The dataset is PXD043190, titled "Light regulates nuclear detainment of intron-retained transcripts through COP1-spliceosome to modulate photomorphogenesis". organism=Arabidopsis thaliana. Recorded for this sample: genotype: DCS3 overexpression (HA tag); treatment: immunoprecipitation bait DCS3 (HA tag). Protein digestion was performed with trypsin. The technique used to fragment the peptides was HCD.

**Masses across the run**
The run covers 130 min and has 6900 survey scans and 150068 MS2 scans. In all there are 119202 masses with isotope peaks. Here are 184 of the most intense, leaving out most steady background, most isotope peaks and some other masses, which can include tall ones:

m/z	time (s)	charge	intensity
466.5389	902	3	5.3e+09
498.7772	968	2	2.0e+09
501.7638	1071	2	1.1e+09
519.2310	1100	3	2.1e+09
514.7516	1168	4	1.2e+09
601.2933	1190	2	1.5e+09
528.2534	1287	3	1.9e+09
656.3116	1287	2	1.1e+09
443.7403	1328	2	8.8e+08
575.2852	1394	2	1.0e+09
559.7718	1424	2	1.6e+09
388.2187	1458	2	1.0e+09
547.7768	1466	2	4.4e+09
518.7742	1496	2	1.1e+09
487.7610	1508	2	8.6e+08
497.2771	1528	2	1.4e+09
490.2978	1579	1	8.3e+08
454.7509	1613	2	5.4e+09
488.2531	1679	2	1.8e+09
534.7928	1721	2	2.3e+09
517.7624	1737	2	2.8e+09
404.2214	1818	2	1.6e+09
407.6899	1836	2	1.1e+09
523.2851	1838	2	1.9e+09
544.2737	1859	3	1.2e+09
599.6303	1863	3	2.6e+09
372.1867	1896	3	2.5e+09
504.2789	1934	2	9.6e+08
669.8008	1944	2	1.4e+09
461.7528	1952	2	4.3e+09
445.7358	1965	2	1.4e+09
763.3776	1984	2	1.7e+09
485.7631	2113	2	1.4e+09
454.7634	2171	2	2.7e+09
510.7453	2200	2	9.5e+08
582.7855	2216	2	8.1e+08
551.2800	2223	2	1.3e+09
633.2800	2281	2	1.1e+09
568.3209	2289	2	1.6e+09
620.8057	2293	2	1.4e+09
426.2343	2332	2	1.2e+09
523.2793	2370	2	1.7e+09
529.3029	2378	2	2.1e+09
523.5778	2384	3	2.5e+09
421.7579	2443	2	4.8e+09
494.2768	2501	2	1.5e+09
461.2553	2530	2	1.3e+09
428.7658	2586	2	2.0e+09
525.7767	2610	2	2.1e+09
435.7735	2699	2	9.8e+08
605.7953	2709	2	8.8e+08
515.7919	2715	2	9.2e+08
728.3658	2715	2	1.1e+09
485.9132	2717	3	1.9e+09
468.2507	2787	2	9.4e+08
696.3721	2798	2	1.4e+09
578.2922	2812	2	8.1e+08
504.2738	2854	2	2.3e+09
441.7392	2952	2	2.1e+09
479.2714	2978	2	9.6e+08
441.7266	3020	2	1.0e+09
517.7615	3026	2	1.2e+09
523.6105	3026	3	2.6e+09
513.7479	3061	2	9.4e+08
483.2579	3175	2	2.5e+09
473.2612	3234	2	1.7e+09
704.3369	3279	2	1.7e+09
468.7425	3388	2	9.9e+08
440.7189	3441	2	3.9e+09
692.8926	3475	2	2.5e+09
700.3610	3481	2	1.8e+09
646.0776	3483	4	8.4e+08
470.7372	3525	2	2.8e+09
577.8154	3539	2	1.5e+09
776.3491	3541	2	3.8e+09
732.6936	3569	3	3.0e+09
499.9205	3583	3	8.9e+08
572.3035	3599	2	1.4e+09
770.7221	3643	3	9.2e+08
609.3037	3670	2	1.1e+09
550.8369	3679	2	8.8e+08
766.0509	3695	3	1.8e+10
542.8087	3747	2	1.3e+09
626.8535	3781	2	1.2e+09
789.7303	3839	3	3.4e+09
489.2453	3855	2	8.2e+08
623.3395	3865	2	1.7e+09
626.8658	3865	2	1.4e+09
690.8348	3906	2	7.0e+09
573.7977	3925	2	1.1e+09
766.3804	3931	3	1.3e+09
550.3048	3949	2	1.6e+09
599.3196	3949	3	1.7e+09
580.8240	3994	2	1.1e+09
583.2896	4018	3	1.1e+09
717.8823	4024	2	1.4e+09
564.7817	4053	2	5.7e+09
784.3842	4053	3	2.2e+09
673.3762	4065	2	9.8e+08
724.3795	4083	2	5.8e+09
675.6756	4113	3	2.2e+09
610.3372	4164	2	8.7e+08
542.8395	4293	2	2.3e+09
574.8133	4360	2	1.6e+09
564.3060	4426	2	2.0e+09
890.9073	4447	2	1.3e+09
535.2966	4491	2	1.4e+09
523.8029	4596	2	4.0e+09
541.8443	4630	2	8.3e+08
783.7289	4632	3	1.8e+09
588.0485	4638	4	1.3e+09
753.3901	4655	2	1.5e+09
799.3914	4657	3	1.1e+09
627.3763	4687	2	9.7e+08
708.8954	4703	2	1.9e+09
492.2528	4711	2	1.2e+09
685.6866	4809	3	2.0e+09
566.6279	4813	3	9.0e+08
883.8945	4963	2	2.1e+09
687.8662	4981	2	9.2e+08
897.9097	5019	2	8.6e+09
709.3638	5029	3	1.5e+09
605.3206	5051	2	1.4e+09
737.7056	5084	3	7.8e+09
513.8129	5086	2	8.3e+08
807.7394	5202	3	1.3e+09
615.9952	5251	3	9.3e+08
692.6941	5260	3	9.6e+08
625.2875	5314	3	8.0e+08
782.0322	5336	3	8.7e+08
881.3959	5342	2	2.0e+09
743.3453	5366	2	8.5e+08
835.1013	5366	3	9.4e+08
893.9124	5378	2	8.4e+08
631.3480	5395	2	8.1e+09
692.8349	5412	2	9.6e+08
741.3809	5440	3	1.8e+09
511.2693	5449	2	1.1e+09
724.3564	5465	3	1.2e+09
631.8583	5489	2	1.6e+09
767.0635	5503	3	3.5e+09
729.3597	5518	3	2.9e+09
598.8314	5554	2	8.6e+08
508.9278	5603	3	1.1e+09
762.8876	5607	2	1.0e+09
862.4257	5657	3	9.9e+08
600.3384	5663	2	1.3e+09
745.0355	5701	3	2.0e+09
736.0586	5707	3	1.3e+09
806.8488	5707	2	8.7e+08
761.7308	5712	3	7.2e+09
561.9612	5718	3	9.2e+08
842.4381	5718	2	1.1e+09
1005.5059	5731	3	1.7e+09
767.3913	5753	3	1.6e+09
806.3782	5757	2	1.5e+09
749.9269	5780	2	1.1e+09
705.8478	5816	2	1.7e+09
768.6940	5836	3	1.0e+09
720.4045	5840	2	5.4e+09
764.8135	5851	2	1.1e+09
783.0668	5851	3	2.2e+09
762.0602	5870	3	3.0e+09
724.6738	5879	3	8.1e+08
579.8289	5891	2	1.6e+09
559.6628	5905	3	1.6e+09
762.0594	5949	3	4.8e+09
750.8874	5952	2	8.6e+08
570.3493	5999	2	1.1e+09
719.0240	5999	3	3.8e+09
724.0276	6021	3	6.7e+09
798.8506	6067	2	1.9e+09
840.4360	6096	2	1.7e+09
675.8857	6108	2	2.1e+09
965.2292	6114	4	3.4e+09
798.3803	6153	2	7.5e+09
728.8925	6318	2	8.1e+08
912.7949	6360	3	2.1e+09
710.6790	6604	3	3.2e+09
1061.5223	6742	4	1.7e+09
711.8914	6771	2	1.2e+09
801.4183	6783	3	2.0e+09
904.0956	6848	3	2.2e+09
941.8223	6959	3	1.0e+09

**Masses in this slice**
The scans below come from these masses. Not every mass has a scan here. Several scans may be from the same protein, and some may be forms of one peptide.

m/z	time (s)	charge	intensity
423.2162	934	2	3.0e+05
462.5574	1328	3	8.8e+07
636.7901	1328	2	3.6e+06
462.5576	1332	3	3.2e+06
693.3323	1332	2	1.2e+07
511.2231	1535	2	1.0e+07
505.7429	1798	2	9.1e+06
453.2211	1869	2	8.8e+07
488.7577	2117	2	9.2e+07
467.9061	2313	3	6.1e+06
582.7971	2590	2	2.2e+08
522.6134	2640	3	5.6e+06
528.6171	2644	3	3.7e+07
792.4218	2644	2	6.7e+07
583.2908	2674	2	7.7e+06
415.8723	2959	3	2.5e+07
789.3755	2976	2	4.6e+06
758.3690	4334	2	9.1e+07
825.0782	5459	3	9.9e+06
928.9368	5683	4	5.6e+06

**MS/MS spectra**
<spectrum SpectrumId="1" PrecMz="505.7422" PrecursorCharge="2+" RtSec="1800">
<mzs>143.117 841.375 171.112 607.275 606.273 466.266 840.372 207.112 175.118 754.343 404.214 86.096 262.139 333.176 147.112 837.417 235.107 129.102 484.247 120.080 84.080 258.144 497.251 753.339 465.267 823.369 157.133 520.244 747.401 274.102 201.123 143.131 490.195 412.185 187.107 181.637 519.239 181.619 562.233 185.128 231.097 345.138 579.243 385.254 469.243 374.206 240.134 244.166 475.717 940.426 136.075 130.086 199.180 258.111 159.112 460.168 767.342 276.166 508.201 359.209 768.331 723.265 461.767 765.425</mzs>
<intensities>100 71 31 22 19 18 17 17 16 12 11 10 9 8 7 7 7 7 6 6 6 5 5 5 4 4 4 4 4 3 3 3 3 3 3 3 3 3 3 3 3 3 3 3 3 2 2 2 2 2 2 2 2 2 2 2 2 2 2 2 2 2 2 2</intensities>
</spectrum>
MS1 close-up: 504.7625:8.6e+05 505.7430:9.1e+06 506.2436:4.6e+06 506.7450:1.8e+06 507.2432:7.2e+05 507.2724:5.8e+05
Interpreted peaks: 147.112 (y1+) | 262.139 (y2+) | 333.176 (y3+) | 404.214 (y4+) | 519.239 (y5+) | 606.273 (y6+) | 753.339 (y7+) | 840.372 (y8+) | 171.112 (b2+) | 258.144 (b3+) | 607.275 (b6+) | 129.102 (y1-H2O+) | 130.086 (y1-NH3+) | 240.134 (b3-H2O+) | 143.117 (a2+) | 159.112 (int VS-CO) | 187.107 (int VS) | 207.112 (int SF-CO) | 235.107 (int SF) | 274.102 (int SDA) | 345.138 (int SDAA) | 84.080 (Imm-K-NH3) | 120.080 (Imm-F)
Top hit: AVSFSDAADK 99%
From: At2g43770 (At2g43770, O22826)

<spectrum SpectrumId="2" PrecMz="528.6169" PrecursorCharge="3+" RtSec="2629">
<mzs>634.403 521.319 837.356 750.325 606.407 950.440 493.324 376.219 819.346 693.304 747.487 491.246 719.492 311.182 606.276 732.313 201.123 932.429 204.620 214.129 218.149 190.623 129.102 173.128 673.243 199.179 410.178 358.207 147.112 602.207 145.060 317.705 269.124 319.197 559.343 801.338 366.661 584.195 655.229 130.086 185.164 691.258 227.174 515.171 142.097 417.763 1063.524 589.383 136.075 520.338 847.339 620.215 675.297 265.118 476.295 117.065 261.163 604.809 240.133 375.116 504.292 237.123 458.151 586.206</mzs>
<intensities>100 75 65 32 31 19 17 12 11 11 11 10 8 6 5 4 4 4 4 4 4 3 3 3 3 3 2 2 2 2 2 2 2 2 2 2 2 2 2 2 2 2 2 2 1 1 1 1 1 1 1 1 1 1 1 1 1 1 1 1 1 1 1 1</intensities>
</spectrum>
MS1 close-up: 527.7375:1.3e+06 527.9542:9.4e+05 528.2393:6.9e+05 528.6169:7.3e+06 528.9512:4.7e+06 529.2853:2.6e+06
Interpreted peaks: 147.112 (y1+) | 218.149 (y2+) | 319.197 (y3+) | 376.219 (y4+) | 491.246 (y5+) | 606.276 (y6+) | 693.304 (y7+) | 750.325 (y8+) | 837.356 (y9+) | 950.440 (y10+) | 1063.524 (y11+) | 214.129 (b2+) | 311.182 (b3+) | 204.620 (b4++) | 521.319 (b5+) | 261.163 (b5++) | 634.403 (b6+) | 317.705 (b6++) | 747.487 (b7+) | 417.763 (b8++) | 129.102 (y1-H2O+) | 130.086 (y1-NH3+) | 201.123 (y2-NH3+) | 358.207 (y4-H2O+) | 237.123 (y5-H2O++) | 675.297 (y7-H2O+) | 732.313 (y8-H2O+) | 366.661 (y8-H2O++) | 819.346 (y9-H2O+) | 410.178 (y9-H2O++) | 932.429 (y10-H2O+) | 504.292 (b5-NH3+) | 493.324 (a5+) | 606.407 (a6+) | 719.492 (a7+) | 117.065 (int SG-CO) | 145.060 (int SG) | 199.179 (int LI-CO) | 227.174 (int LI) | 375.116 (int GSDD)
Top hit: RGPPLIISGSDDGTAK 99%
From: At2g43770 (At2g43770, O22826)

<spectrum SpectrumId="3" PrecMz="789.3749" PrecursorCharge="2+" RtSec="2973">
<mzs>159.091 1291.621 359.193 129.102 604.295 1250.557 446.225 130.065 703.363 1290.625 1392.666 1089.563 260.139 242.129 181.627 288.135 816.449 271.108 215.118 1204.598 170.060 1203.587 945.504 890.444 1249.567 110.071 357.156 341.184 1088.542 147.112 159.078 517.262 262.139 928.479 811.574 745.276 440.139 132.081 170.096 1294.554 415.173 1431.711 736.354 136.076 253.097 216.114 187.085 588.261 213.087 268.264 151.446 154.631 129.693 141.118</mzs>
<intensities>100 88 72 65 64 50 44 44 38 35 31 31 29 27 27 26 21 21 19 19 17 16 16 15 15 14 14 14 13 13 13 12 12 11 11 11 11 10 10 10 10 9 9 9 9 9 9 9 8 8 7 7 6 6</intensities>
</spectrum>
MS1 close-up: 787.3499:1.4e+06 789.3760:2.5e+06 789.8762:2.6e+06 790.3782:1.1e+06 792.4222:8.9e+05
Interpreted peaks: 147.112 (y1+) | 262.139 (y2+) | 359.193 (y3+) | 446.225 (y4+) | 517.262 (y5+) | 604.295 (y6+) | 703.363 (y7+) | 816.449 (y8+) | 1203.587 (y12+) | 1290.625 (y13+) | 288.135 (b2+) | 129.102 (y1-H2O+) | 341.184 (y3-H2O+) | 357.156 (b3-H2O+) | 745.276 (b7-NH3+) | 260.139 (a2+) | 159.078 (int SA) | 213.087 (int PD) | 159.091 (Imm-W) | 1204.598 (y12+ isotope)
Top hit: WTSDGSQIVSASPDK 99%
From: At2g43770 (At2g43770, O22826)

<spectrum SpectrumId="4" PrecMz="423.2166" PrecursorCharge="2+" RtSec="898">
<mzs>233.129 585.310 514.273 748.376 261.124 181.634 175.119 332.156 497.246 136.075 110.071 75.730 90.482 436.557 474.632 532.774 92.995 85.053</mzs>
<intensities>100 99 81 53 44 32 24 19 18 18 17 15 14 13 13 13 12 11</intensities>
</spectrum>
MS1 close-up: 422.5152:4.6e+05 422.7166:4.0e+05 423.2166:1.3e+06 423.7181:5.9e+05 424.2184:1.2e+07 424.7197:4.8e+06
Interpreted peaks: 175.119 (y1+) | 514.273 (y4+) | 585.310 (y5+) | 748.376 (y6+) | 261.124 (b2+) | 332.156 (b3+) | 497.246 (y4-NH3+) | 233.129 (a2+) | 136.075 (Imm-Y)
Top hit: PYAPQNR 98%
From: At2g43770 (At2g43770, O22826)

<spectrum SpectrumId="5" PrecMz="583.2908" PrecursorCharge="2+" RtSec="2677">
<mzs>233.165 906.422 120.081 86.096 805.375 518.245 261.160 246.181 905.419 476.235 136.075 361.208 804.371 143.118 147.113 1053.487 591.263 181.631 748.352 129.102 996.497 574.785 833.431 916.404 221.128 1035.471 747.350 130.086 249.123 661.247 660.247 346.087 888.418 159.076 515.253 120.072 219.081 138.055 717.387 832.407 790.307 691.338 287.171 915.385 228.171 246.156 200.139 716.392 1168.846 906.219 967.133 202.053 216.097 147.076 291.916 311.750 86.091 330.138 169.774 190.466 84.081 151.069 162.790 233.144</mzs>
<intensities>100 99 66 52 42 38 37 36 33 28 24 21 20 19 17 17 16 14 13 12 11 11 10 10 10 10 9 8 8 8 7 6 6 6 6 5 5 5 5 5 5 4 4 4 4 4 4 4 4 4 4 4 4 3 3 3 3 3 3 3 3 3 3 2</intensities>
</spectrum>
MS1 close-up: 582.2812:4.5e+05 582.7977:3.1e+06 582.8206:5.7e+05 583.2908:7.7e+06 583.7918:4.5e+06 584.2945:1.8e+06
Interpreted peaks: 147.113 (y1+) | 246.181 (y2+) | 361.208 (y3+) | 476.235 (y4+) | 591.263 (y5+) | 747.350 (y7+) | 804.371 (y8+) | 905.419 (y9+) | 261.160 (b2+) | 805.375 (b8+) | 129.102 (y1-H2O+) | 130.086 (y1-NH3+) | 228.171 (y2-H2O+) | 1035.471 (y10-NH3+) | 233.165 (a2+) | 574.785 (precursor-NH3++) | 159.076 (int TG) | 216.097 (int TGG) | 221.128 (int FT-CO) | 249.123 (int FT) | 346.087 (int DN[Deamidated]D) | 84.081 (Imm-K-NH3) | 86.096 (Imm-L/I) | 120.081 (Imm-F)
Top hit: IFTGGVDN[Deamidated]DVK 99%
From: At2g43770 (At2g43770, O22826)

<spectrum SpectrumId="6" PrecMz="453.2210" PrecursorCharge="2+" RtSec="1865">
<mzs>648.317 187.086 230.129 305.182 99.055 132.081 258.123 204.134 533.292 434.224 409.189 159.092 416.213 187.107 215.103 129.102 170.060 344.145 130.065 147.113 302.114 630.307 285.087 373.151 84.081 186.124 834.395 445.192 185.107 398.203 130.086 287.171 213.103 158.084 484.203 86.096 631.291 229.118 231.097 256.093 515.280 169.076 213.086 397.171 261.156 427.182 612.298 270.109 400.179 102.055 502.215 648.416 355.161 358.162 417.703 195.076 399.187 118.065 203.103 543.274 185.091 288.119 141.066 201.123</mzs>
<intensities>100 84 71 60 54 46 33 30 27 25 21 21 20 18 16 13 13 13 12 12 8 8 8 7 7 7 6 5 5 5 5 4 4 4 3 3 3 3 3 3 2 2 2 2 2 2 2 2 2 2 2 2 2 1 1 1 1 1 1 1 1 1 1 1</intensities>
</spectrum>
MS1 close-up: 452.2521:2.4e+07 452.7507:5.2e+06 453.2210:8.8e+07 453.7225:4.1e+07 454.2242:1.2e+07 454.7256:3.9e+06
Interpreted peaks: 147.113 (y1+) | 204.134 (y2+) | 305.182 (y3+) | 434.224 (y4+) | 533.292 (y5+) | 648.317 (y6+) | 834.395 (y7+) | 417.703 (y7++) | 258.123 (b2+) | 373.151 (b3+) | 129.102 (y1-H2O+) | 130.086 (y1-NH3+) | 186.124 (y2-H2O+) | 187.107 (y2-NH3+) | 287.171 (y3-H2O+) | 416.213 (y4-H2O+) | 515.280 (y5-H2O+) | 630.307 (y6-H2O+) | 631.291 (y6-NH3+) | 409.189 (y7-NH3++) | 230.129 (a2+) | 201.123 (int VE-CO) | 203.103 (int ET-CO) | 213.086 (int ET-H2O) | 215.103 (int DV) | 229.118 (int VE) | 231.097 (int ET) | 270.109 (int ETG-H2O) | 288.119 (int ETG) | 302.114 (int WD) | 344.145 (int DVE) | 445.192 (int DVET) | 84.081 (Imm-K-NH3) | 102.055 (Imm-E) | 159.092 (Imm-W)
Top hit: AWDVETGK 99%
From: At2g43770 (At2g43770, O22826)

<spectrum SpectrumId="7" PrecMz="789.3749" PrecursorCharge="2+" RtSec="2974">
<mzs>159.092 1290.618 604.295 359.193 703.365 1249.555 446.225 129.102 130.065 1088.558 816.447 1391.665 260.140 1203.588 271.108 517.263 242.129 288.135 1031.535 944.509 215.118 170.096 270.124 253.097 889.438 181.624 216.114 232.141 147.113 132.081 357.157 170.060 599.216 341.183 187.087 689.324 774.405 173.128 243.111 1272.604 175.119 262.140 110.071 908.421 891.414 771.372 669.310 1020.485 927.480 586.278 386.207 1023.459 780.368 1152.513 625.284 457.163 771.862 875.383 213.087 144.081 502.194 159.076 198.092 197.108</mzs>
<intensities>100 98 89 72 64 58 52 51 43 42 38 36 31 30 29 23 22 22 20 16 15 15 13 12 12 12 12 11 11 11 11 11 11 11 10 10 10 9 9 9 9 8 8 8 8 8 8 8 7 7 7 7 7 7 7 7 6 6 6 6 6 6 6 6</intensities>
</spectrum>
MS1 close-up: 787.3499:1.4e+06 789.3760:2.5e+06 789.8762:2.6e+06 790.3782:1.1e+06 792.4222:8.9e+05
The same precursor as scan 3 and at about the same time. Shared peaks include scan 3's y3+, y4+, y5+, y6+, y7+, y8+, y12+ and y13+.
Interpreted peaks: 147.113 (y1+) | 262.140 (y2+) | 359.193 (y3+) | 446.225 (y4+) | 517.263 (y5+) | 604.295 (y6+) | 703.365 (y7+) | 816.447 (y8+) | 944.509 (y9+) | 1031.535 (y10+) | 1088.558 (y11+) | 1203.588 (y12+) | 1290.618 (y13+) | 1391.665 (y14+) | 288.135 (b2+) | 875.383 (b8+) | 129.102 (y1-H2O+) | 341.183 (y3-H2O+) | 927.480 (y9-NH3+) | 1272.604 (y13-H2O+) | 270.124 (b2-H2O+) | 357.157 (b3-H2O+) | 260.140 (a2+) | 780.368 (precursor-H2O++) | 159.076 (int SA) | 213.087 (int PD) | 386.207 (int GSQI) | 159.092 (Imm-W)
Top hit: WTSDGSQIVSASPDK 99%
From: At2g43770 (At2g43770, O22826)

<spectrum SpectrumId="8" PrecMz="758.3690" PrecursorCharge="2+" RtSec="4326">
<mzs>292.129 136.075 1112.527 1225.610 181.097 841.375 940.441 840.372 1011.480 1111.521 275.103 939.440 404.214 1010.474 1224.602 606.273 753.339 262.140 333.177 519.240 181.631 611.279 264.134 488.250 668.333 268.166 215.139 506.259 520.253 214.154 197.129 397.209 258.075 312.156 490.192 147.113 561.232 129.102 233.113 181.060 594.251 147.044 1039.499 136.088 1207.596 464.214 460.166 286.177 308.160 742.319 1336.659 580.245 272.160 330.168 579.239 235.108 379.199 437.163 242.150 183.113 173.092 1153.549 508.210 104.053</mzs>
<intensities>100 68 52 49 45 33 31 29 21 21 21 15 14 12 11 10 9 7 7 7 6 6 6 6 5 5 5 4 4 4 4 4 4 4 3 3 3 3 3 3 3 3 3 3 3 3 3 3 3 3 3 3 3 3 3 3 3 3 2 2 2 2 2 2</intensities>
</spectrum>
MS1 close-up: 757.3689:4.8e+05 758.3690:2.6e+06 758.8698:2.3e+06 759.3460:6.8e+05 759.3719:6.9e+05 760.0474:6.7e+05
Relative to scan 1, the neutral mass is about 505.25 Da heavier. The peaks in common include scan 1's y1+, y2+, y3+, y4+, y5+, y6+, y7+ and y8+. Moved by the same mass: scan 1's b6+ to 1112.527 (b10+ here).
Interpreted peaks: 147.113 (y1+) | 262.140 (y2+) | 333.177 (y3+) | 404.214 (y4+) | 519.240 (y5+) | 606.273 (y6+) | 753.339 (y7+) | 840.372 (y8+) | 939.440 (y9+) | 1010.474 (y10+) | 1111.521 (y11+) | 1224.602 (y12+) | 292.129 (b2+) | 506.259 (b4+) | 1112.527 (b10+) | 129.102 (y1-H2O+) | 275.103 (b2-NH3+) | 488.250 (b4-H2O+) | 264.134 (a2+) | 173.092 (int TA) | 197.129 (int IT-H2O) | 214.154 (int QI-CO) | 215.139 (int IT) | 235.108 (int SF) | 242.150 (int QI) | 268.166 (int ITA-H2O) | 272.160 (int TAV) | 286.177 (int ITA) | 437.163 (int SFSD) | 136.075 (Imm-Y)
Top hit: YQITAVSFSDAADK 99%
From: At2g43770 (At2g43770, O22826)

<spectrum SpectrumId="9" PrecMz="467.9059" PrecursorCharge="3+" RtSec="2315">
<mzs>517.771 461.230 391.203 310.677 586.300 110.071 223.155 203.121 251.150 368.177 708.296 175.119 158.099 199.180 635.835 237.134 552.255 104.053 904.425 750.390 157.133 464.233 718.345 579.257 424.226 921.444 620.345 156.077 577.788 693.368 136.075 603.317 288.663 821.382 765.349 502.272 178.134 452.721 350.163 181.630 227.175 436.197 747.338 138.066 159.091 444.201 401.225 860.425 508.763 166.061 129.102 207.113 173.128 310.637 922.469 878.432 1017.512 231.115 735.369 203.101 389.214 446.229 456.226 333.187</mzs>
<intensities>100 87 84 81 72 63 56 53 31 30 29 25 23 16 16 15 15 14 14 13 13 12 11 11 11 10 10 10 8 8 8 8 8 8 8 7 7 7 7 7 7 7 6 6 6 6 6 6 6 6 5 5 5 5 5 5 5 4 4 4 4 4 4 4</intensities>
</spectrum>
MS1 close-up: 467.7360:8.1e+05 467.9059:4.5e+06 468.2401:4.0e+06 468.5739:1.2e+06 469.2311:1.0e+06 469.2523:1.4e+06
Interpreted peaks: 175.119 (y1+) | 620.345 (y5+) | 310.677 (y5++) | 735.369 (y6+) | 921.444 (y7+) | 461.230 (y7++) | 517.771 (y8++) | 586.300 (y9++) | 391.203 (y9+++) | 635.835 (y10++) | 424.226 (y10+++) | 231.115 (b2+) | 368.177 (b3+) | 401.225 (y3-NH3+) | 502.272 (y4-NH3+) | 251.150 (y4-H2O++) | 603.317 (y5-NH3+) | 718.345 (y6-NH3+) | 904.425 (y7-NH3+) | 1017.512 (y8-NH3+) | 508.763 (y8-H2O++) | 577.788 (y9-NH3++) | 350.163 (b3-H2O+) | 203.121 (a2+) | 203.101 (int TT) | 237.134 (int VH) | 552.255 (int HIWD) | 104.053 (Imm-M) | 110.071 (Imm-H) | 159.091 (Imm-W)
Top hit: MVHIWDTTSRR 99%
From: At2g43770 (At2g43770, O22826)

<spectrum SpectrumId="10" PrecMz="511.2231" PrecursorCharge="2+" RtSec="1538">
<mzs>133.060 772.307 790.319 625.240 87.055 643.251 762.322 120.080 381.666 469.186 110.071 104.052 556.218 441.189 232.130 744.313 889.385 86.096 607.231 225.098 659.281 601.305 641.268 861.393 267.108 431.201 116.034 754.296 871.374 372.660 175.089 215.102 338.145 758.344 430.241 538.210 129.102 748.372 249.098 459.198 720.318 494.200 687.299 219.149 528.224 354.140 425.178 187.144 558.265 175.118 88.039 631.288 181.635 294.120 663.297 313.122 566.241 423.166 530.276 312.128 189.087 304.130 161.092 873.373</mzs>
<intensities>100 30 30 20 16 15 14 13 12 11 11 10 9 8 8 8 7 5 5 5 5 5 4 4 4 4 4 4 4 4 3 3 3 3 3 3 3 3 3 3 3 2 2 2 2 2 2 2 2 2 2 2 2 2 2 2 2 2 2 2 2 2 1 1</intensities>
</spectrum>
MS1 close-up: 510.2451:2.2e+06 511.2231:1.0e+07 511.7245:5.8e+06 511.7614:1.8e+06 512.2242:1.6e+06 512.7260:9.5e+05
Interpreted peaks: 133.060 (y1+) | 232.130 (y2+) | 469.186 (b4+) | 556.218 (b5+) | 643.251 (b6+) | 790.319 (b7+) | 889.385 (b8+) | 116.034 (y1-NH3+) | 215.102 (y2-NH3+) | 873.373 (y8-NH3+) | 538.210 (b5-H2O+) | 625.240 (b6-H2O+) | 313.122 (b6-H2O++) | 772.307 (b7-H2O+) | 871.374 (b8-H2O+) | 175.089 (a2+) | 304.130 (a3+) | 441.189 (a4+) | 528.224 (a5+) | 762.322 (a7+) | 861.393 (a8+) | 225.098 (int HS) | 249.098 (int EH-H2O) | 267.108 (int EH) | 294.120 (int HSS-H2O) | 312.128 (int HSS) | 338.145 (int AEH) | 354.140 (int EHS) | 425.178 (int AEHS) | 459.198 (int HSSF) | 87.055 (Imm-N) | 104.052 (Imm-M) | 110.071 (Imm-H) | 120.080 (Imm-F)
Top hit: MAEHSSFVN 99%
From: At2g43770 (At2g43770, O22826)

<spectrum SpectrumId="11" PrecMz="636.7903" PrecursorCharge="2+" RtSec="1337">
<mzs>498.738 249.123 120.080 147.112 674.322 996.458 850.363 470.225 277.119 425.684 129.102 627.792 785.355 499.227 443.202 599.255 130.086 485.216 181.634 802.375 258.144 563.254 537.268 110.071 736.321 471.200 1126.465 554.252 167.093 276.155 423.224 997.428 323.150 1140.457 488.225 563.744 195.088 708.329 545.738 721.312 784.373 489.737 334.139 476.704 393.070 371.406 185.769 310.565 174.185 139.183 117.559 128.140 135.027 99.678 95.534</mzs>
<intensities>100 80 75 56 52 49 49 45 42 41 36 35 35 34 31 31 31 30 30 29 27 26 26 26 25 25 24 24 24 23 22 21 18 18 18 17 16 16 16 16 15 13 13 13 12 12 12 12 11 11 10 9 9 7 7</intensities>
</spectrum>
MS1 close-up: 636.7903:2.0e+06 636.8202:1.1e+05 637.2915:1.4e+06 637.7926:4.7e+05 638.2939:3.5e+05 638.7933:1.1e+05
Interpreted peaks: 147.112 (y1+) | 276.155 (y2+) | 423.224 (y3+) | 537.268 (y4+) | 674.322 (y5+) | 802.375 (y6+) | 470.225 (y7++) | 996.458 (y8+) | 498.738 (y8++) | 563.254 (y9++) | 277.119 (b2+) | 334.139 (b3+) | 471.200 (b4+) | 599.255 (b5+) | 736.321 (b6+) | 850.363 (b7+) | 425.684 (b7++) | 997.428 (b8+) | 499.227 (b8++) | 1126.465 (b9+) | 563.744 (b9++) | 129.102 (y1-H2O+) | 130.086 (y1-NH3+) | 258.144 (y2-H2O+) | 784.373 (y6-H2O+) | 785.355 (y6-NH3+) | 489.737 (y8-H2O++) | 554.252 (y9-H2O++) | 249.123 (a2+) | 443.202 (a4+) | 627.792 (precursor-H2O++) | 167.093 (int GH-CO) | 195.088 (int GH) | 110.071 (Imm-H) | 120.080 (Imm-F)
Top hit: FEGHQHNFEK 99%
From: At2g43770 (At2g43770, O22826)

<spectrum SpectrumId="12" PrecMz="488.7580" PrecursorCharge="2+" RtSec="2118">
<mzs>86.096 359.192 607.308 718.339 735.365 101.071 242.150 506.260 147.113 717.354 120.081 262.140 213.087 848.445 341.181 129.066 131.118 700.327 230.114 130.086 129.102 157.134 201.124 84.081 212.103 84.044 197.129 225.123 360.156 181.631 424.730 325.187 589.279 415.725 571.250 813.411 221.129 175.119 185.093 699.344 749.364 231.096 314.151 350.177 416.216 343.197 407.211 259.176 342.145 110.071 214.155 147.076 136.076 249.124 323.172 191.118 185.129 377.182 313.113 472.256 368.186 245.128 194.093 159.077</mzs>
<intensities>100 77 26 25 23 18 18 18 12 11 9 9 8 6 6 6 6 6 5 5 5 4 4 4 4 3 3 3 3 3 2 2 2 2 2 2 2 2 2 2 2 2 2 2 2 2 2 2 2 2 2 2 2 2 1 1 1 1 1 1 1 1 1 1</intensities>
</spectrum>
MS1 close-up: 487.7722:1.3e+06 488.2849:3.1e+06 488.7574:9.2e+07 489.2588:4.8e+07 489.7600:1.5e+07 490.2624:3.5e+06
Interpreted peaks: 147.113 (y1+) | 262.140 (y2+) | 359.192 (y3+) | 506.260 (y4+) | 607.308 (y5+) | 735.365 (y6+) | 368.186 (y6++) | 848.445 (y7+) | 424.730 (y7++) | 129.066 (b2+) | 242.150 (b3+) | 129.102 (y1-H2O+) | 130.086 (y1-NH3+) | 341.181 (y3-H2O+) | 717.354 (y6-H2O+) | 718.339 (y6-NH3+) | 415.725 (y7-H2O++) | 416.216 (y7-NH3++) | 101.071 (a2+) | 214.155 (a3+) | 157.134 (int AI-CO) | 185.093 (int PD-CO) | 185.129 (int AI) | 212.103 (int QT-H2O) | 213.087 (int PD) | 221.129 (int TF-CO) | 230.114 (int QT) | 245.128 (int FP) | 249.124 (int TF) | 325.187 (int IQT-H2O) | 343.197 (int IQT) | 360.156 (int FPD) | 377.182 (int QTF) | 84.044 (Imm-Q-NH3) | 84.081 (Imm-K-NH3) | 86.096 (Imm-L/I) | 120.081 (Imm-F)
Top hit: GAIQTFPDK 99%
From: At2g43770 (At2g43770, O22826)

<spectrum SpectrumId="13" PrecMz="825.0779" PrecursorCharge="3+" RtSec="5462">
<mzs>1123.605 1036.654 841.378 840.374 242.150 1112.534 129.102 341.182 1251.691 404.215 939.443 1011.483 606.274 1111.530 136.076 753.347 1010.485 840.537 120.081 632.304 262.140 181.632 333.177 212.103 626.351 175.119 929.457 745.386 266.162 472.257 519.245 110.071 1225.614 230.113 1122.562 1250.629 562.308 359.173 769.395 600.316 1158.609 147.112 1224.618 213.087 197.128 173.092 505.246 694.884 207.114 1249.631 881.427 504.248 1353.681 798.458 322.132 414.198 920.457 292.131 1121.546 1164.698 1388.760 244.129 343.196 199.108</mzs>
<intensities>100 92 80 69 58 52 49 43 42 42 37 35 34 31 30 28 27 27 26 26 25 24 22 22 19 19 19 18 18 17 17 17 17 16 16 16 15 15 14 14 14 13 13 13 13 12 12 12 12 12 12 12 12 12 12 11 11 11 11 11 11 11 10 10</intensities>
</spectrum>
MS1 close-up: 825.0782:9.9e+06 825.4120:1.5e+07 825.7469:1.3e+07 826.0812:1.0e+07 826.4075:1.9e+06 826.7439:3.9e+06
Against scan 8, this peptide measures about 957.49 Da heavier. Recurring here: that scan's y5+, y6+, y7+, y8+, y9+, y10+, y11+ and y12+. Shifted by that mass: scan 8's b2+ to 1249.631 (b11+ here).
Interpreted peaks: 147.112 (y1+) | 262.140 (y2+) | 333.177 (y3+) | 404.215 (y4+) | 519.245 (y5+) | 606.274 (y6+) | 753.347 (y7+) | 840.374 (y8+) | 939.443 (y9+) | 1010.485 (y10+) | 1111.530 (y11+) | 1224.618 (y12+) | 242.150 (b3+) | 1249.631 (b11+) | 129.102 (y1-H2O+) | 244.129 (y2-H2O+) | 600.316 (b6-H2O+) | 341.182 (int PDK) | 343.196 (int IQT) | 504.248 (int PDKY) | 632.304 (int PDKYQ) | 745.386 (int PDKYQI) | 120.081 (Imm-F) | 136.076 (Imm-Y) | 1225.614 (y12+ isotope) | 1250.629 (b11+ isotope)
Top hit: GAIQTFPDKYQITAVSFSDAADK 99%
From: At2g43770 (At2g43770, O22826)

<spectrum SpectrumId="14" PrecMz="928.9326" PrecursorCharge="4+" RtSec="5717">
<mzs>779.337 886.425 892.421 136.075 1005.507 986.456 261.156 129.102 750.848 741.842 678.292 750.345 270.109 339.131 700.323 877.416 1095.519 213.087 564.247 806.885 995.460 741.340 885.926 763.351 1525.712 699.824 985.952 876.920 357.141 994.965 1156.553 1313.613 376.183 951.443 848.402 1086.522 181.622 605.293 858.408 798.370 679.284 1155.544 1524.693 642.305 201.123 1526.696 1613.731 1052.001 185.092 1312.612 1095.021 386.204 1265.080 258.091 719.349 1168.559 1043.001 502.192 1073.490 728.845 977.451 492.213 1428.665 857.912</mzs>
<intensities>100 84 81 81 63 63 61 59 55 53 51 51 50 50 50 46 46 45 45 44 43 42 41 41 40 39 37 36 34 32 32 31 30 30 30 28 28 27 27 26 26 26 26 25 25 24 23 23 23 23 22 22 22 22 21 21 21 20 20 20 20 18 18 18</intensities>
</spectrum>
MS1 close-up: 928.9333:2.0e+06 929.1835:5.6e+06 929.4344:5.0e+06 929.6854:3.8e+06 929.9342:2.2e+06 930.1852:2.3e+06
Interpreted peaks: 261.156 (y2+) | 376.183 (y3+) | 564.247 (y5+) | 678.292 (y6+) | 779.337 (y7+) | 892.421 (y8+) | 1005.507 (y9+) | 1168.559 (y10+) | 1312.612 (y12+) | 1524.693 (y14+) | 1613.731 (y30++) | 386.204 (b4+) | 719.349 (b7+) | 1155.544 (b11+) | 642.305 (b12++) | 699.824 (b13++) | 750.345 (b14++) | 806.885 (b15++) | 885.926 (b17++) | 951.443 (b18++) | 994.965 (b19++) | 1095.021 (b21++) | 129.102 (y1-H2O+) | 185.092 (b4-NH3++) | 741.340 (b14-H2O++) | 741.842 (b14-NH3++) | 798.370 (b15-NH3++) | 848.402 (b16-H2O++) | 876.920 (b17-H2O++) | 877.416 (b17-NH3++) | 985.952 (b19-H2O++) | 986.456 (b19-NH3++) | 1043.001 (b20-NH3++) | 1086.522 (b21-NH3++) | 201.123 (int SL) | 213.087 (int PD) | 270.109 (int PDG) | 357.141 (int SPDG) | 136.075 (Imm-Y) | 700.323 (b13++ isotope) | 750.848 (b14++ isotope) | 886.425 (b17++ isotope) | 995.460 (b19++ isotope) | 1095.519 (b21++ isotope) | 1156.553 (b11+ isotope) | 1313.613 (y12+ isotope)
Top hit: KGEATMTLEGHQDTITGMSLSPDGSYLLTNGMDNK 99%
From: At2g43770 (At2g43770, O22826)

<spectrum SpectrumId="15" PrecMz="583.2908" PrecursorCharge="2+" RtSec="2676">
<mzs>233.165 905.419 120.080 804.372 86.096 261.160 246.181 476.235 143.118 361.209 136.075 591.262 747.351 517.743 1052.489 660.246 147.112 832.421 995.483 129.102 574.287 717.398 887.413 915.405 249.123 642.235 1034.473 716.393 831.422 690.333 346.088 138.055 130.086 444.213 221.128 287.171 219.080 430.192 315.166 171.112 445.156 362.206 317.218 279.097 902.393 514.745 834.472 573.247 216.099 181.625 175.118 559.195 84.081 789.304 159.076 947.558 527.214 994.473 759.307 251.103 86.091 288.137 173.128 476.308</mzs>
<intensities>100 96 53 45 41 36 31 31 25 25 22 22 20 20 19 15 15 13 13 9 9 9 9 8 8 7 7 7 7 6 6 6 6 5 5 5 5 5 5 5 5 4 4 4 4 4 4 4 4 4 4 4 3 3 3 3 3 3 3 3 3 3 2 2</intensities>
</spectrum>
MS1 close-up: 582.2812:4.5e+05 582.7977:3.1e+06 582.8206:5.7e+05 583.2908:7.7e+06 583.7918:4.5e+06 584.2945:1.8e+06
Same precursor as scan 5 and at about the same time. Recurring here: scan 5's y1+, y2+, y3+, y4+, y5+, y7+, y8+ and y9+.
Interpreted peaks: 147.112 (y1+) | 246.181 (y2+) | 361.209 (y3+) | 476.235 (y4+) | 591.262 (y5+) | 747.351 (y7+) | 804.372 (y8+) | 905.419 (y9+) | 1052.489 (y10+) | 261.160 (b2+) | 362.206 (b3+) | 129.102 (y1-H2O+) | 130.086 (y1-NH3+) | 573.247 (y5-H2O+) | 887.413 (y9-H2O+) | 444.213 (y9-H2O++) | 1034.473 (y10-H2O+) | 517.743 (y10-H2O++) | 902.393 (b9-H2O+) | 233.165 (a2+) | 574.287 (precursor-H2O++) | 159.076 (int TG) | 216.099 (int TGG) | 221.128 (int FT-CO) | 249.123 (int FT) | 315.166 (int TGGV) | 346.088 (int DN[Deamidated]D) | 445.156 (int VDN[Deamidated]D) | 84.081 (Imm-K-NH3) | 86.096 (Imm-L/I) | 120.080 (Imm-F)
Top hit: IFTGGVDN[Deamidated]DVK 99%
From: At2g43770 (At2g43770, O22826)

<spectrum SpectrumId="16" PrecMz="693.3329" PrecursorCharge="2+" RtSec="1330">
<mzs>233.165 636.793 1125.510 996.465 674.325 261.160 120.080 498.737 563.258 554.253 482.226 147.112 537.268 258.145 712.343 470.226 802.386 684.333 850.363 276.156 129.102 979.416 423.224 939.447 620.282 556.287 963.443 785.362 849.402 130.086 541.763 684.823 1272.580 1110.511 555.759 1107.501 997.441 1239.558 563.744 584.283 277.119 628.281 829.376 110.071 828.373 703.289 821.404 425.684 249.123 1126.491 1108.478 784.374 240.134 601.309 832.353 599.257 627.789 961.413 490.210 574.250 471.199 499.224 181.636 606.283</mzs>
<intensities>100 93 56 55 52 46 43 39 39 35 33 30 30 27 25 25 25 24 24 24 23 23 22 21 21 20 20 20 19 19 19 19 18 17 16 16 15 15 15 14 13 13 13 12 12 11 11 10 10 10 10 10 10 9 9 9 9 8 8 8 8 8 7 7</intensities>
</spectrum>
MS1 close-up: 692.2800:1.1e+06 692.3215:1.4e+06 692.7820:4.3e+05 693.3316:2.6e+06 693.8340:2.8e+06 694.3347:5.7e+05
Against scan 11, the neutral mass is about 113.09 Da heavier. The peaks in common include scan 11's y3+, y4+, y5+, y6+, y7++, y8+, y8++ and y9++. Moved by the same mass, divided by the ion's charge: that scan's b4+ to 584.283 (b5+ here), b5+ to 712.343 (b6+ here), b6+ to 849.402 (b7+ here), b7+ to 963.443 (b8+ here), b7++ to 482.226 (b8++ here).
Interpreted peaks: 147.112 (y1+) | 276.156 (y2+) | 423.224 (y3+) | 537.268 (y4+) | 674.325 (y5+) | 802.386 (y6+) | 939.447 (y7+) | 470.226 (y7++) | 996.465 (y8+) | 498.737 (y8++) | 1125.510 (y9+) | 563.258 (y9++) | 1272.580 (y10+) | 636.793 (y10++) | 261.160 (b2+) | 584.283 (b5+) | 712.343 (b6+) | 849.402 (b7+) | 963.443 (b8+) | 482.226 (b8++) | 1110.511 (b9+) | 555.759 (b9++) | 1239.558 (b10+) | 620.282 (b10++) | 129.102 (y1-H2O+) | 130.086 (y1-NH3+) | 258.145 (y2-H2O+) | 784.374 (y6-H2O+) | 785.362 (y6-NH3+) | 1107.501 (y9-H2O+) | 1108.478 (y9-NH3+) | 554.253 (y9-H2O++) | 627.789 (y10-H2O++) | 628.281 (y10-NH3++) | 233.165 (a2+) | 556.287 (a5+) | 821.404 (a7+) | 684.333 (precursor-H2O++) | 684.823 (precursor-NH3++) | 249.123 (int FE-CO) | 277.119 (int FE) | 471.199 (int FEGH) | 110.071 (Imm-H) | 120.080 (Imm-F)
Top hit: IFEGHQHNFEK 99%
From: At2g43770 (At2g43770, O22826)

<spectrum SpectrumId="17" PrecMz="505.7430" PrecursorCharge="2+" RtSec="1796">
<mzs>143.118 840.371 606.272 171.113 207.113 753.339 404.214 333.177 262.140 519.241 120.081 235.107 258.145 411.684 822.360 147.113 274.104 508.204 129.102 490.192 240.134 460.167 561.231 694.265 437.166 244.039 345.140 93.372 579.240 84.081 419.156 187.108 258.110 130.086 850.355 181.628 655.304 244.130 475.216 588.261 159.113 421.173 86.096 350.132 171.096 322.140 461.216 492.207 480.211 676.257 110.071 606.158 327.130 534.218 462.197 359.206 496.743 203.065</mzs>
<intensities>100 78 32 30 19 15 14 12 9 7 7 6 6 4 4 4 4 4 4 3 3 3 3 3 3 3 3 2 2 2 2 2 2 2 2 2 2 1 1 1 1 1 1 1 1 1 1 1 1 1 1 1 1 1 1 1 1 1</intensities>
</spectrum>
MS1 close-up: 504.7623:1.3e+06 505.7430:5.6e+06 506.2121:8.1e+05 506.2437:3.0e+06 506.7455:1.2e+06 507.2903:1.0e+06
The same precursor as scan 1 and at about the same time. Shared peaks include scan 1's y1+, y2+, y3+, y4+, y5+, y6+, y7+ and y8+.
Interpreted peaks: 147.113 (y1+) | 262.140 (y2+) | 333.177 (y3+) | 404.214 (y4+) | 519.241 (y5+) | 606.272 (y6+) | 753.339 (y7+) | 840.371 (y8+) | 171.113 (b2+) | 258.145 (b3+) | 129.102 (y1-H2O+) | 130.086 (y1-NH3+) | 244.130 (y2-H2O+) | 588.261 (y6-H2O+) | 822.360 (y8-H2O+) | 411.684 (y8-H2O++) | 461.216 (y9-H2O++) | 240.134 (b3-H2O+) | 143.118 (a2+) | 496.743 (precursor-H2O++) | 159.113 (int VS-CO) | 187.108 (int VS) | 203.065 (int SD) | 207.113 (int SF-CO) | 235.107 (int SF) | 258.110 (int DAA) | 274.104 (int SDA) | 322.140 (int SFS) | 345.140 (int SDAA) | 350.132 (int FSD) | 421.173 (int FSDA) | 437.166 (int SFSD) | 84.081 (Imm-K-NH3) | 120.081 (Imm-F)
Top hit: AVSFSDAADK 99%
From: At2g43770 (At2g43770, O22826)

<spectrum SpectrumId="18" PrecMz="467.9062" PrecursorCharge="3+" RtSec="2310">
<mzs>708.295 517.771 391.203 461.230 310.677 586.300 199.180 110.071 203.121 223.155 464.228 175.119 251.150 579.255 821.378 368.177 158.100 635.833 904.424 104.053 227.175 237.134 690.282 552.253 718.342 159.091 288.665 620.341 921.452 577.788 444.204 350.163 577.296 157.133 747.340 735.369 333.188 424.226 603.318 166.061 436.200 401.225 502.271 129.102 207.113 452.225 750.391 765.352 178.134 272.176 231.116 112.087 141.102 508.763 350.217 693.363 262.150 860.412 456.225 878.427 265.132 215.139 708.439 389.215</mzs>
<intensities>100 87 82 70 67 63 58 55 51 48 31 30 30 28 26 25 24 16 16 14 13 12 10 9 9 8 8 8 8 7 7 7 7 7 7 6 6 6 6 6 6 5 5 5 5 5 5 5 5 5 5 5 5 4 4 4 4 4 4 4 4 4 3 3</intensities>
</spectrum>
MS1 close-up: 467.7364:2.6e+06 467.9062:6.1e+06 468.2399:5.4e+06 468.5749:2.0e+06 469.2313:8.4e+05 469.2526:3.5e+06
The same precursor as scan 9 and at about the same time. Shared peaks include that scan's y6+, y7+, y7++, y8++, y9++, y9+++, y10++ and y10+++.
Interpreted peaks: 175.119 (y1+) | 620.341 (y5+) | 310.677 (y5++) | 735.369 (y6+) | 921.452 (y7+) | 461.230 (y7++) | 517.771 (y8++) | 586.300 (y9++) | 391.203 (y9+++) | 635.833 (y10++) | 424.226 (y10+++) | 231.116 (b2+) | 368.177 (b3+) | 401.225 (y3-NH3+) | 502.271 (y4-NH3+) | 251.150 (y4-H2O++) | 603.318 (y5-NH3+) | 718.342 (y6-NH3+) | 904.424 (y7-NH3+) | 452.225 (y7-H2O++) | 508.763 (y8-H2O++) | 577.296 (y9-H2O++) | 577.788 (y9-NH3++) | 350.163 (b3-H2O+) | 203.121 (a2+) | 237.134 (int VH) | 350.217 (int VHI) | 552.253 (int HIWD) | 104.053 (Imm-M) | 110.071 (Imm-H) | 112.087 (Imm-R-NH3) | 159.091 (Imm-W)
Top hit: MVHIWDTTSRR 99%
From: At2g43770 (At2g43770, O22826)

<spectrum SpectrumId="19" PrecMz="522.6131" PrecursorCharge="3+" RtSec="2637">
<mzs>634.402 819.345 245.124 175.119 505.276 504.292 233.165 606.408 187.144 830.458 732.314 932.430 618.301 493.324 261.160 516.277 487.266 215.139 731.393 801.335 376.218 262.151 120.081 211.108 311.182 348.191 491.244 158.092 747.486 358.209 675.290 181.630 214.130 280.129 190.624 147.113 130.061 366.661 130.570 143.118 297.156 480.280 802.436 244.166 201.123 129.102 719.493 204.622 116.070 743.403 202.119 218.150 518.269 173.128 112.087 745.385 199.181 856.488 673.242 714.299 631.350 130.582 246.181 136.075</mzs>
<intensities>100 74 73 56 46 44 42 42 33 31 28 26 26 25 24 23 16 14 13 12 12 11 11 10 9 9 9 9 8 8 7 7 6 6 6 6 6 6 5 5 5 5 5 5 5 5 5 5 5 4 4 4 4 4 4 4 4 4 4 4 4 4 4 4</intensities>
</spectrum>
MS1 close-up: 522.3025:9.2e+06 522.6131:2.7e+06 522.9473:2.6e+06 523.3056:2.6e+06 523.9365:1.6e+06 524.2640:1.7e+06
Relative to scan 2, this peptide measures about 18.01 Da lighter. The peaks in common include that scan's b4++, b5++, b6+, b7+, y1+, y2+, y4+ and y5+. Moved by the same mass: that scan's y7+ to 675.290, y8+ to 732.314, y9+ to 819.345, y10+ to 932.430.
Interpreted peaks: 147.113 (y1+) | 218.150 (y2+) | 376.218 (y4+) | 491.244 (y5+) | 675.290 (y7+) | 732.314 (y8+) | 366.661 (y8++) | 819.345 (y9+) | 932.430 (y10+) | 214.130 (b2+) | 311.182 (b3+) | 204.622 (b4++) | 261.160 (b5++) | 634.402 (b6+) | 747.486 (b7+) | 129.102 (y1-H2O+) | 201.123 (y2-NH3+) | 358.209 (y4-H2O+) | 714.299 (y8-H2O+) | 801.335 (y9-H2O+) | 504.292 (b5-NH3+) | 606.408 (a6+) | 719.493 (a7+) | 112.087 (Imm-R-NH3)
Top hit: RGPPLIISGSD[Dehydrated]DGTAK 50%; RGPPLIISGS[Dehydrated]DDGTAK 35%
From: At2g43770 (At2g43770, O22826)

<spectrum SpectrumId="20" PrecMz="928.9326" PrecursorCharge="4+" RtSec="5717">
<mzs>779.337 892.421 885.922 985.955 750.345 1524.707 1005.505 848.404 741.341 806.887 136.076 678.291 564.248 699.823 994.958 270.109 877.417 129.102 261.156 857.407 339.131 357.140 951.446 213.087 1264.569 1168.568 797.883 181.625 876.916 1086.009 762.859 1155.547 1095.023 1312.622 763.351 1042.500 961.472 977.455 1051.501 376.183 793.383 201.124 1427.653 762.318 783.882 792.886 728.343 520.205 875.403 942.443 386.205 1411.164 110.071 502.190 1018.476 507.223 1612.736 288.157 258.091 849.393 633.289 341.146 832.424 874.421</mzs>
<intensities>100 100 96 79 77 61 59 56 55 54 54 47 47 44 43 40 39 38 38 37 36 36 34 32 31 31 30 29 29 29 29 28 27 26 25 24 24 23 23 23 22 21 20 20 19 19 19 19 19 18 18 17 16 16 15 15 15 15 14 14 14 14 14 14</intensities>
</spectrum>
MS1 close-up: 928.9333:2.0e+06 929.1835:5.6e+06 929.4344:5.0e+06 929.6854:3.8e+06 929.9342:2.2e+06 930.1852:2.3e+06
Same precursor as scan 14 and at about the same time. Recurring here: scan 14's y5+, y6+, y7+, y8+, y9+, y10+, y12+ and y14+.
Interpreted peaks: 261.156 (y2+) | 376.183 (y3+) | 507.223 (y4+) | 564.248 (y5+) | 678.291 (y6+) | 779.337 (y7+) | 892.421 (y8+) | 1005.505 (y9+) | 1168.568 (y10+) | 1312.622 (y12+) | 1427.653 (y13+) | 1524.707 (y14+) | 762.859 (y14++) | 386.205 (b4+) | 832.424 (b8+) | 961.472 (b9+) | 1155.547 (b11+) | 699.823 (b13++) | 750.345 (b14++) | 806.887 (b15++) | 857.407 (b16++) | 885.922 (b17++) | 951.446 (b18++) | 994.958 (b19++) | 1051.501 (b20++) | 1095.023 (b21++) | 1411.164 (b27++) | 129.102 (y1-H2O+) | 762.318 (y7-NH3+) | 874.421 (y8-H2O+) | 875.403 (y8-NH3+) | 741.341 (b14-H2O++) | 797.883 (b15-H2O++) | 848.404 (b16-H2O++) | 876.916 (b17-H2O++) | 877.417 (b17-NH3++) | 942.443 (b18-H2O++) | 985.955 (b19-H2O++) | 1042.500 (b20-H2O++) | 1086.009 (b21-H2O++) | 1264.569 (b25-NH3++) | 201.124 (int SL) | 213.087 (int PD) | 270.109 (int PDG) | 288.157 (int SLS) | 357.140 (int SPDG) | 520.205 (int PDGSY) | 633.289 (int PDGSYL) | 110.071 (Imm-H) | 136.076 (Imm-Y)
Top hit: KGEATMTLEGHQDTITGMSLSPDGSYLLTNGMDNK 99%
From: At2g43770 (At2g43770, O22826)

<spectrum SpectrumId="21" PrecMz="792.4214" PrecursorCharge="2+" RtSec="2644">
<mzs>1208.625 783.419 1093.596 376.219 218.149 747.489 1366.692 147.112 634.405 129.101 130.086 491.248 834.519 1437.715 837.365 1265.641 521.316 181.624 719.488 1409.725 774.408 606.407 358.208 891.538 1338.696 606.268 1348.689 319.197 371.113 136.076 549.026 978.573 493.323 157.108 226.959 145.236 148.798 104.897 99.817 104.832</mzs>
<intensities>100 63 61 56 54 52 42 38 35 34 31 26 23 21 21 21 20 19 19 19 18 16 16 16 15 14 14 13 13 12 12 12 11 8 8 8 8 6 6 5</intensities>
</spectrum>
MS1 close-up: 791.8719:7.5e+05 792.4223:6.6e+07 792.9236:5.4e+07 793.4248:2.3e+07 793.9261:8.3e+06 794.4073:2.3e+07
Same neutral mass as scan 2, at another charge and at about the same time. The peaks in common include that scan's b7+, y1+, y2+, y3+, y4+, y5+, y6+ and y9+.
Interpreted peaks: 147.112 (y1+) | 218.149 (y2+) | 319.197 (y3+) | 376.219 (y4+) | 491.248 (y5+) | 606.268 (y6+) | 837.365 (y9+) | 521.316 (b5+) | 634.405 (b6+) | 747.489 (b7+) | 834.519 (b8+) | 891.538 (b9+) | 978.573 (b10+) | 1093.596 (b11+) | 1208.625 (b12+) | 1265.641 (b13+) | 1366.692 (b14+) | 1437.715 (b15+) | 129.101 (y1-H2O+) | 130.086 (y1-NH3+) | 358.208 (y4-H2O+) | 1409.725 (y15-H2O+) | 1348.689 (b14-H2O+) | 493.323 (a5+) | 606.407 (a6+) | 719.488 (a7+) | 1338.696 (a14+) | 783.419 (precursor-H2O++)
Top hit: RGPPLIISGSDDGTAK 99%
From: At2g43770 (At2g43770, O22826)

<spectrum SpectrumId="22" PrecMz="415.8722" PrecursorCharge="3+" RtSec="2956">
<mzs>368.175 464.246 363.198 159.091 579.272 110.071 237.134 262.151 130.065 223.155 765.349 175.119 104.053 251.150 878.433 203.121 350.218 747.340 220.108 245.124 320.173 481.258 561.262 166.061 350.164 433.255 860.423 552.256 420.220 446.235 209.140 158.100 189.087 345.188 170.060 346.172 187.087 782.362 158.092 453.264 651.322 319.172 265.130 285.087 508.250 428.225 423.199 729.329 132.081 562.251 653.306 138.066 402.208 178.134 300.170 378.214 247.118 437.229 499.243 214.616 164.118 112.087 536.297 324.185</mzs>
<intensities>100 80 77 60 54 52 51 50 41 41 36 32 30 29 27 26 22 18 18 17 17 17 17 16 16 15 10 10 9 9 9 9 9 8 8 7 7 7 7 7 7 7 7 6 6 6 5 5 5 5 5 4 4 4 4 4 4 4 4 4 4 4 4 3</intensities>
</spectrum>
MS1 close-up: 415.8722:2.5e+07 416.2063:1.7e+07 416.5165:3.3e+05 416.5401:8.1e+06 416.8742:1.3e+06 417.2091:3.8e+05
Against scan 9, this peptide measures about 156.10 Da lighter. The peaks in common include that scan's b3+ and y1+. Moved by the same mass, divided by the ion's charge: scan 9's y5+ to 464.246 (y4+ here), y6+ to 579.272 (y5+ here), y7+ to 765.349 (y6+ here), y9++ to 508.250 (y8++ here).
Interpreted peaks: 175.119 (y1+) | 262.151 (y2+) | 363.198 (y3+) | 464.246 (y4+) | 579.272 (y5+) | 765.349 (y6+) | 878.433 (y7+) | 508.250 (y8++) | 368.175 (b3+) | 481.258 (b4+) | 782.362 (b6+) | 158.092 (y1-NH3+) | 245.124 (y2-NH3+) | 345.188 (y3-H2O+) | 346.172 (y3-NH3+) | 446.235 (y4-H2O+) | 561.262 (y5-H2O+) | 562.251 (y5-NH3+) | 747.340 (y6-H2O+) | 860.423 (y7-H2O+) | 499.243 (y8-H2O++) | 350.164 (b3-H2O+) | 203.121 (a2+) | 453.264 (a4+) | 189.087 (int TS) | 209.140 (int VH-CO) | 223.155 (int HI-CO) | 237.134 (int VH) | 251.150 (int HI) | 300.170 (int IW) | 350.218 (int VHI) | 437.229 (int HIW) | 536.297 (int VHIW) | 552.256 (int HIWD) | 104.053 (Imm-M) | 110.071 (Imm-H) | 112.087 (Imm-R-NH3) | 159.091 (Imm-W)
Top hit: MVHIWDTTSR 99%
From: At2g43770 (At2g43770, O22826)

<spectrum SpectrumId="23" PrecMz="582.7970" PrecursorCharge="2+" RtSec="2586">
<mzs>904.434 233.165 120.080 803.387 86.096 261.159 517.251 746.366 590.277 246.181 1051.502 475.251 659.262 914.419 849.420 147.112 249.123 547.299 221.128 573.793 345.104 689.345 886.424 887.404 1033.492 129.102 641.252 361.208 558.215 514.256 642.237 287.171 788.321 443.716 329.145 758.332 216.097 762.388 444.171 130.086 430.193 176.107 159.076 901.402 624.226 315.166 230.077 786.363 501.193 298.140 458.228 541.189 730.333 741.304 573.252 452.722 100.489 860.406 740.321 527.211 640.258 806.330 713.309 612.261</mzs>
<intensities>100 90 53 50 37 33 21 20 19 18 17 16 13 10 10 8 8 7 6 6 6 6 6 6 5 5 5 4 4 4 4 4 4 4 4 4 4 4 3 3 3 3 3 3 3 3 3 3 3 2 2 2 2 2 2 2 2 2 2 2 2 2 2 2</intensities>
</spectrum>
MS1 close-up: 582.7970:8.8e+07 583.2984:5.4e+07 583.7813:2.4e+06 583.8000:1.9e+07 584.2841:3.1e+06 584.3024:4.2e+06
Relative to scan 5, this peptide measures about 0.99 Da lighter. The peaks in common include that scan's b2+, y1+, y2+ and y3+. Shifted by that mass: scan 5's y4+ to 475.251, y5+ to 590.277, y7+ to 746.366, y8+ to 803.387, y9+ to 904.434.
Interpreted peaks: 147.112 (y1+) | 246.181 (y2+) | 361.208 (y3+) | 475.251 (y4+) | 590.277 (y5+) | 689.345 (y6+) | 746.366 (y7+) | 803.387 (y8+) | 904.434 (y9+) | 452.722 (y9++) | 1051.502 (y10+) | 261.159 (b2+) | 129.102 (y1-H2O+) | 130.086 (y1-NH3+) | 458.228 (y4-NH3+) | 573.252 (y5-NH3+) | 886.424 (y9-H2O+) | 887.404 (y9-NH3+) | 443.716 (y9-H2O++) | 1033.492 (y10-H2O+) | 517.251 (y10-H2O++) | 901.402 (b9-H2O+) | 233.165 (a2+) | 573.793 (precursor-H2O++) | 159.076 (int TG) | 216.097 (int TGG) | 221.128 (int FT-CO) | 230.077 (int DN) | 249.123 (int FT) | 315.166 (int TGGV) | 329.145 (int VDN) | 345.104 (int DND) | 444.171 (int VDND) | 86.096 (Imm-L/I) | 120.080 (Imm-F)
Top hit: IFTGGVDNDVK 99%
From: At2g43770 (At2g43770, O22826)

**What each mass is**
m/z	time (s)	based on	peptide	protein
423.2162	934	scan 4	PYAPQNR	At2g43770 (O22826)
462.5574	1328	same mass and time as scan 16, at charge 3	IFEGHQHNFEK	At2g43770 (O22826)
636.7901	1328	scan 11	FEGHQHNFEK	At2g43770 (O22826)
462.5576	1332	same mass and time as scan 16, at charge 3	IFEGHQHNFEK	At2g43770 (O22826)
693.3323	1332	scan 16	IFEGHQHNFEK	At2g43770 (O22826)
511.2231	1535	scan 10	MAEHSSFVN	At2g43770 (O22826)
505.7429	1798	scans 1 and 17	AVSFSDAADK	At2g43770 (O22826)
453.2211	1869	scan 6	AWDVETGK	At2g43770 (O22826)
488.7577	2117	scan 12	GAIQTFPDK	At2g43770 (O22826)
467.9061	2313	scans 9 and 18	MVHIWDTTSRR	At2g43770 (O22826)
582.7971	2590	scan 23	IFTGGVDNDVK	At2g43770 (O22826)
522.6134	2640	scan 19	RGPPLIISGSD[Dehydrated]DGTAK (site uncertain)	At2g43770 (O22826)
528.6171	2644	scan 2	RGPPLIISGSDDGTAK	At2g43770 (O22826)
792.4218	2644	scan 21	RGPPLIISGSDDGTAK	At2g43770 (O22826)
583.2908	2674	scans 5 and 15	IFTGGVDN[Deamidated]DVK	At2g43770 (O22826)
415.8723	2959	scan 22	MVHIWDTTSR	At2g43770 (O22826)
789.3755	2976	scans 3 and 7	WTSDGSQIVSASPDK	At2g43770 (O22826)
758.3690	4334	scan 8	YQITAVSFSDAADK	At2g43770 (O22826)
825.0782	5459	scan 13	GAIQTFPDKYQITAVSFSDAADK	At2g43770 (O22826)
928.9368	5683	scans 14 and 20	KGEATMTLEGHQDTITGMSLSPDGSYLLTNGMDNK	At2g43770 (O22826)

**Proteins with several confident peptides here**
- Scans 1, 2, 3, 4, 5, 6, 7, 8, 9, 10, 11, 12, 13, 14, 15, 16, 17, 18, 19, 20, 21, 22 and 23: 15 peptides of At2g43770 (At2g43770, O22826). These scans cover residues 104-118, 122-129, 134-142, 149-164, 172-205, 211-245, 253-259, 263-273 and 295-305 of its 343 residues.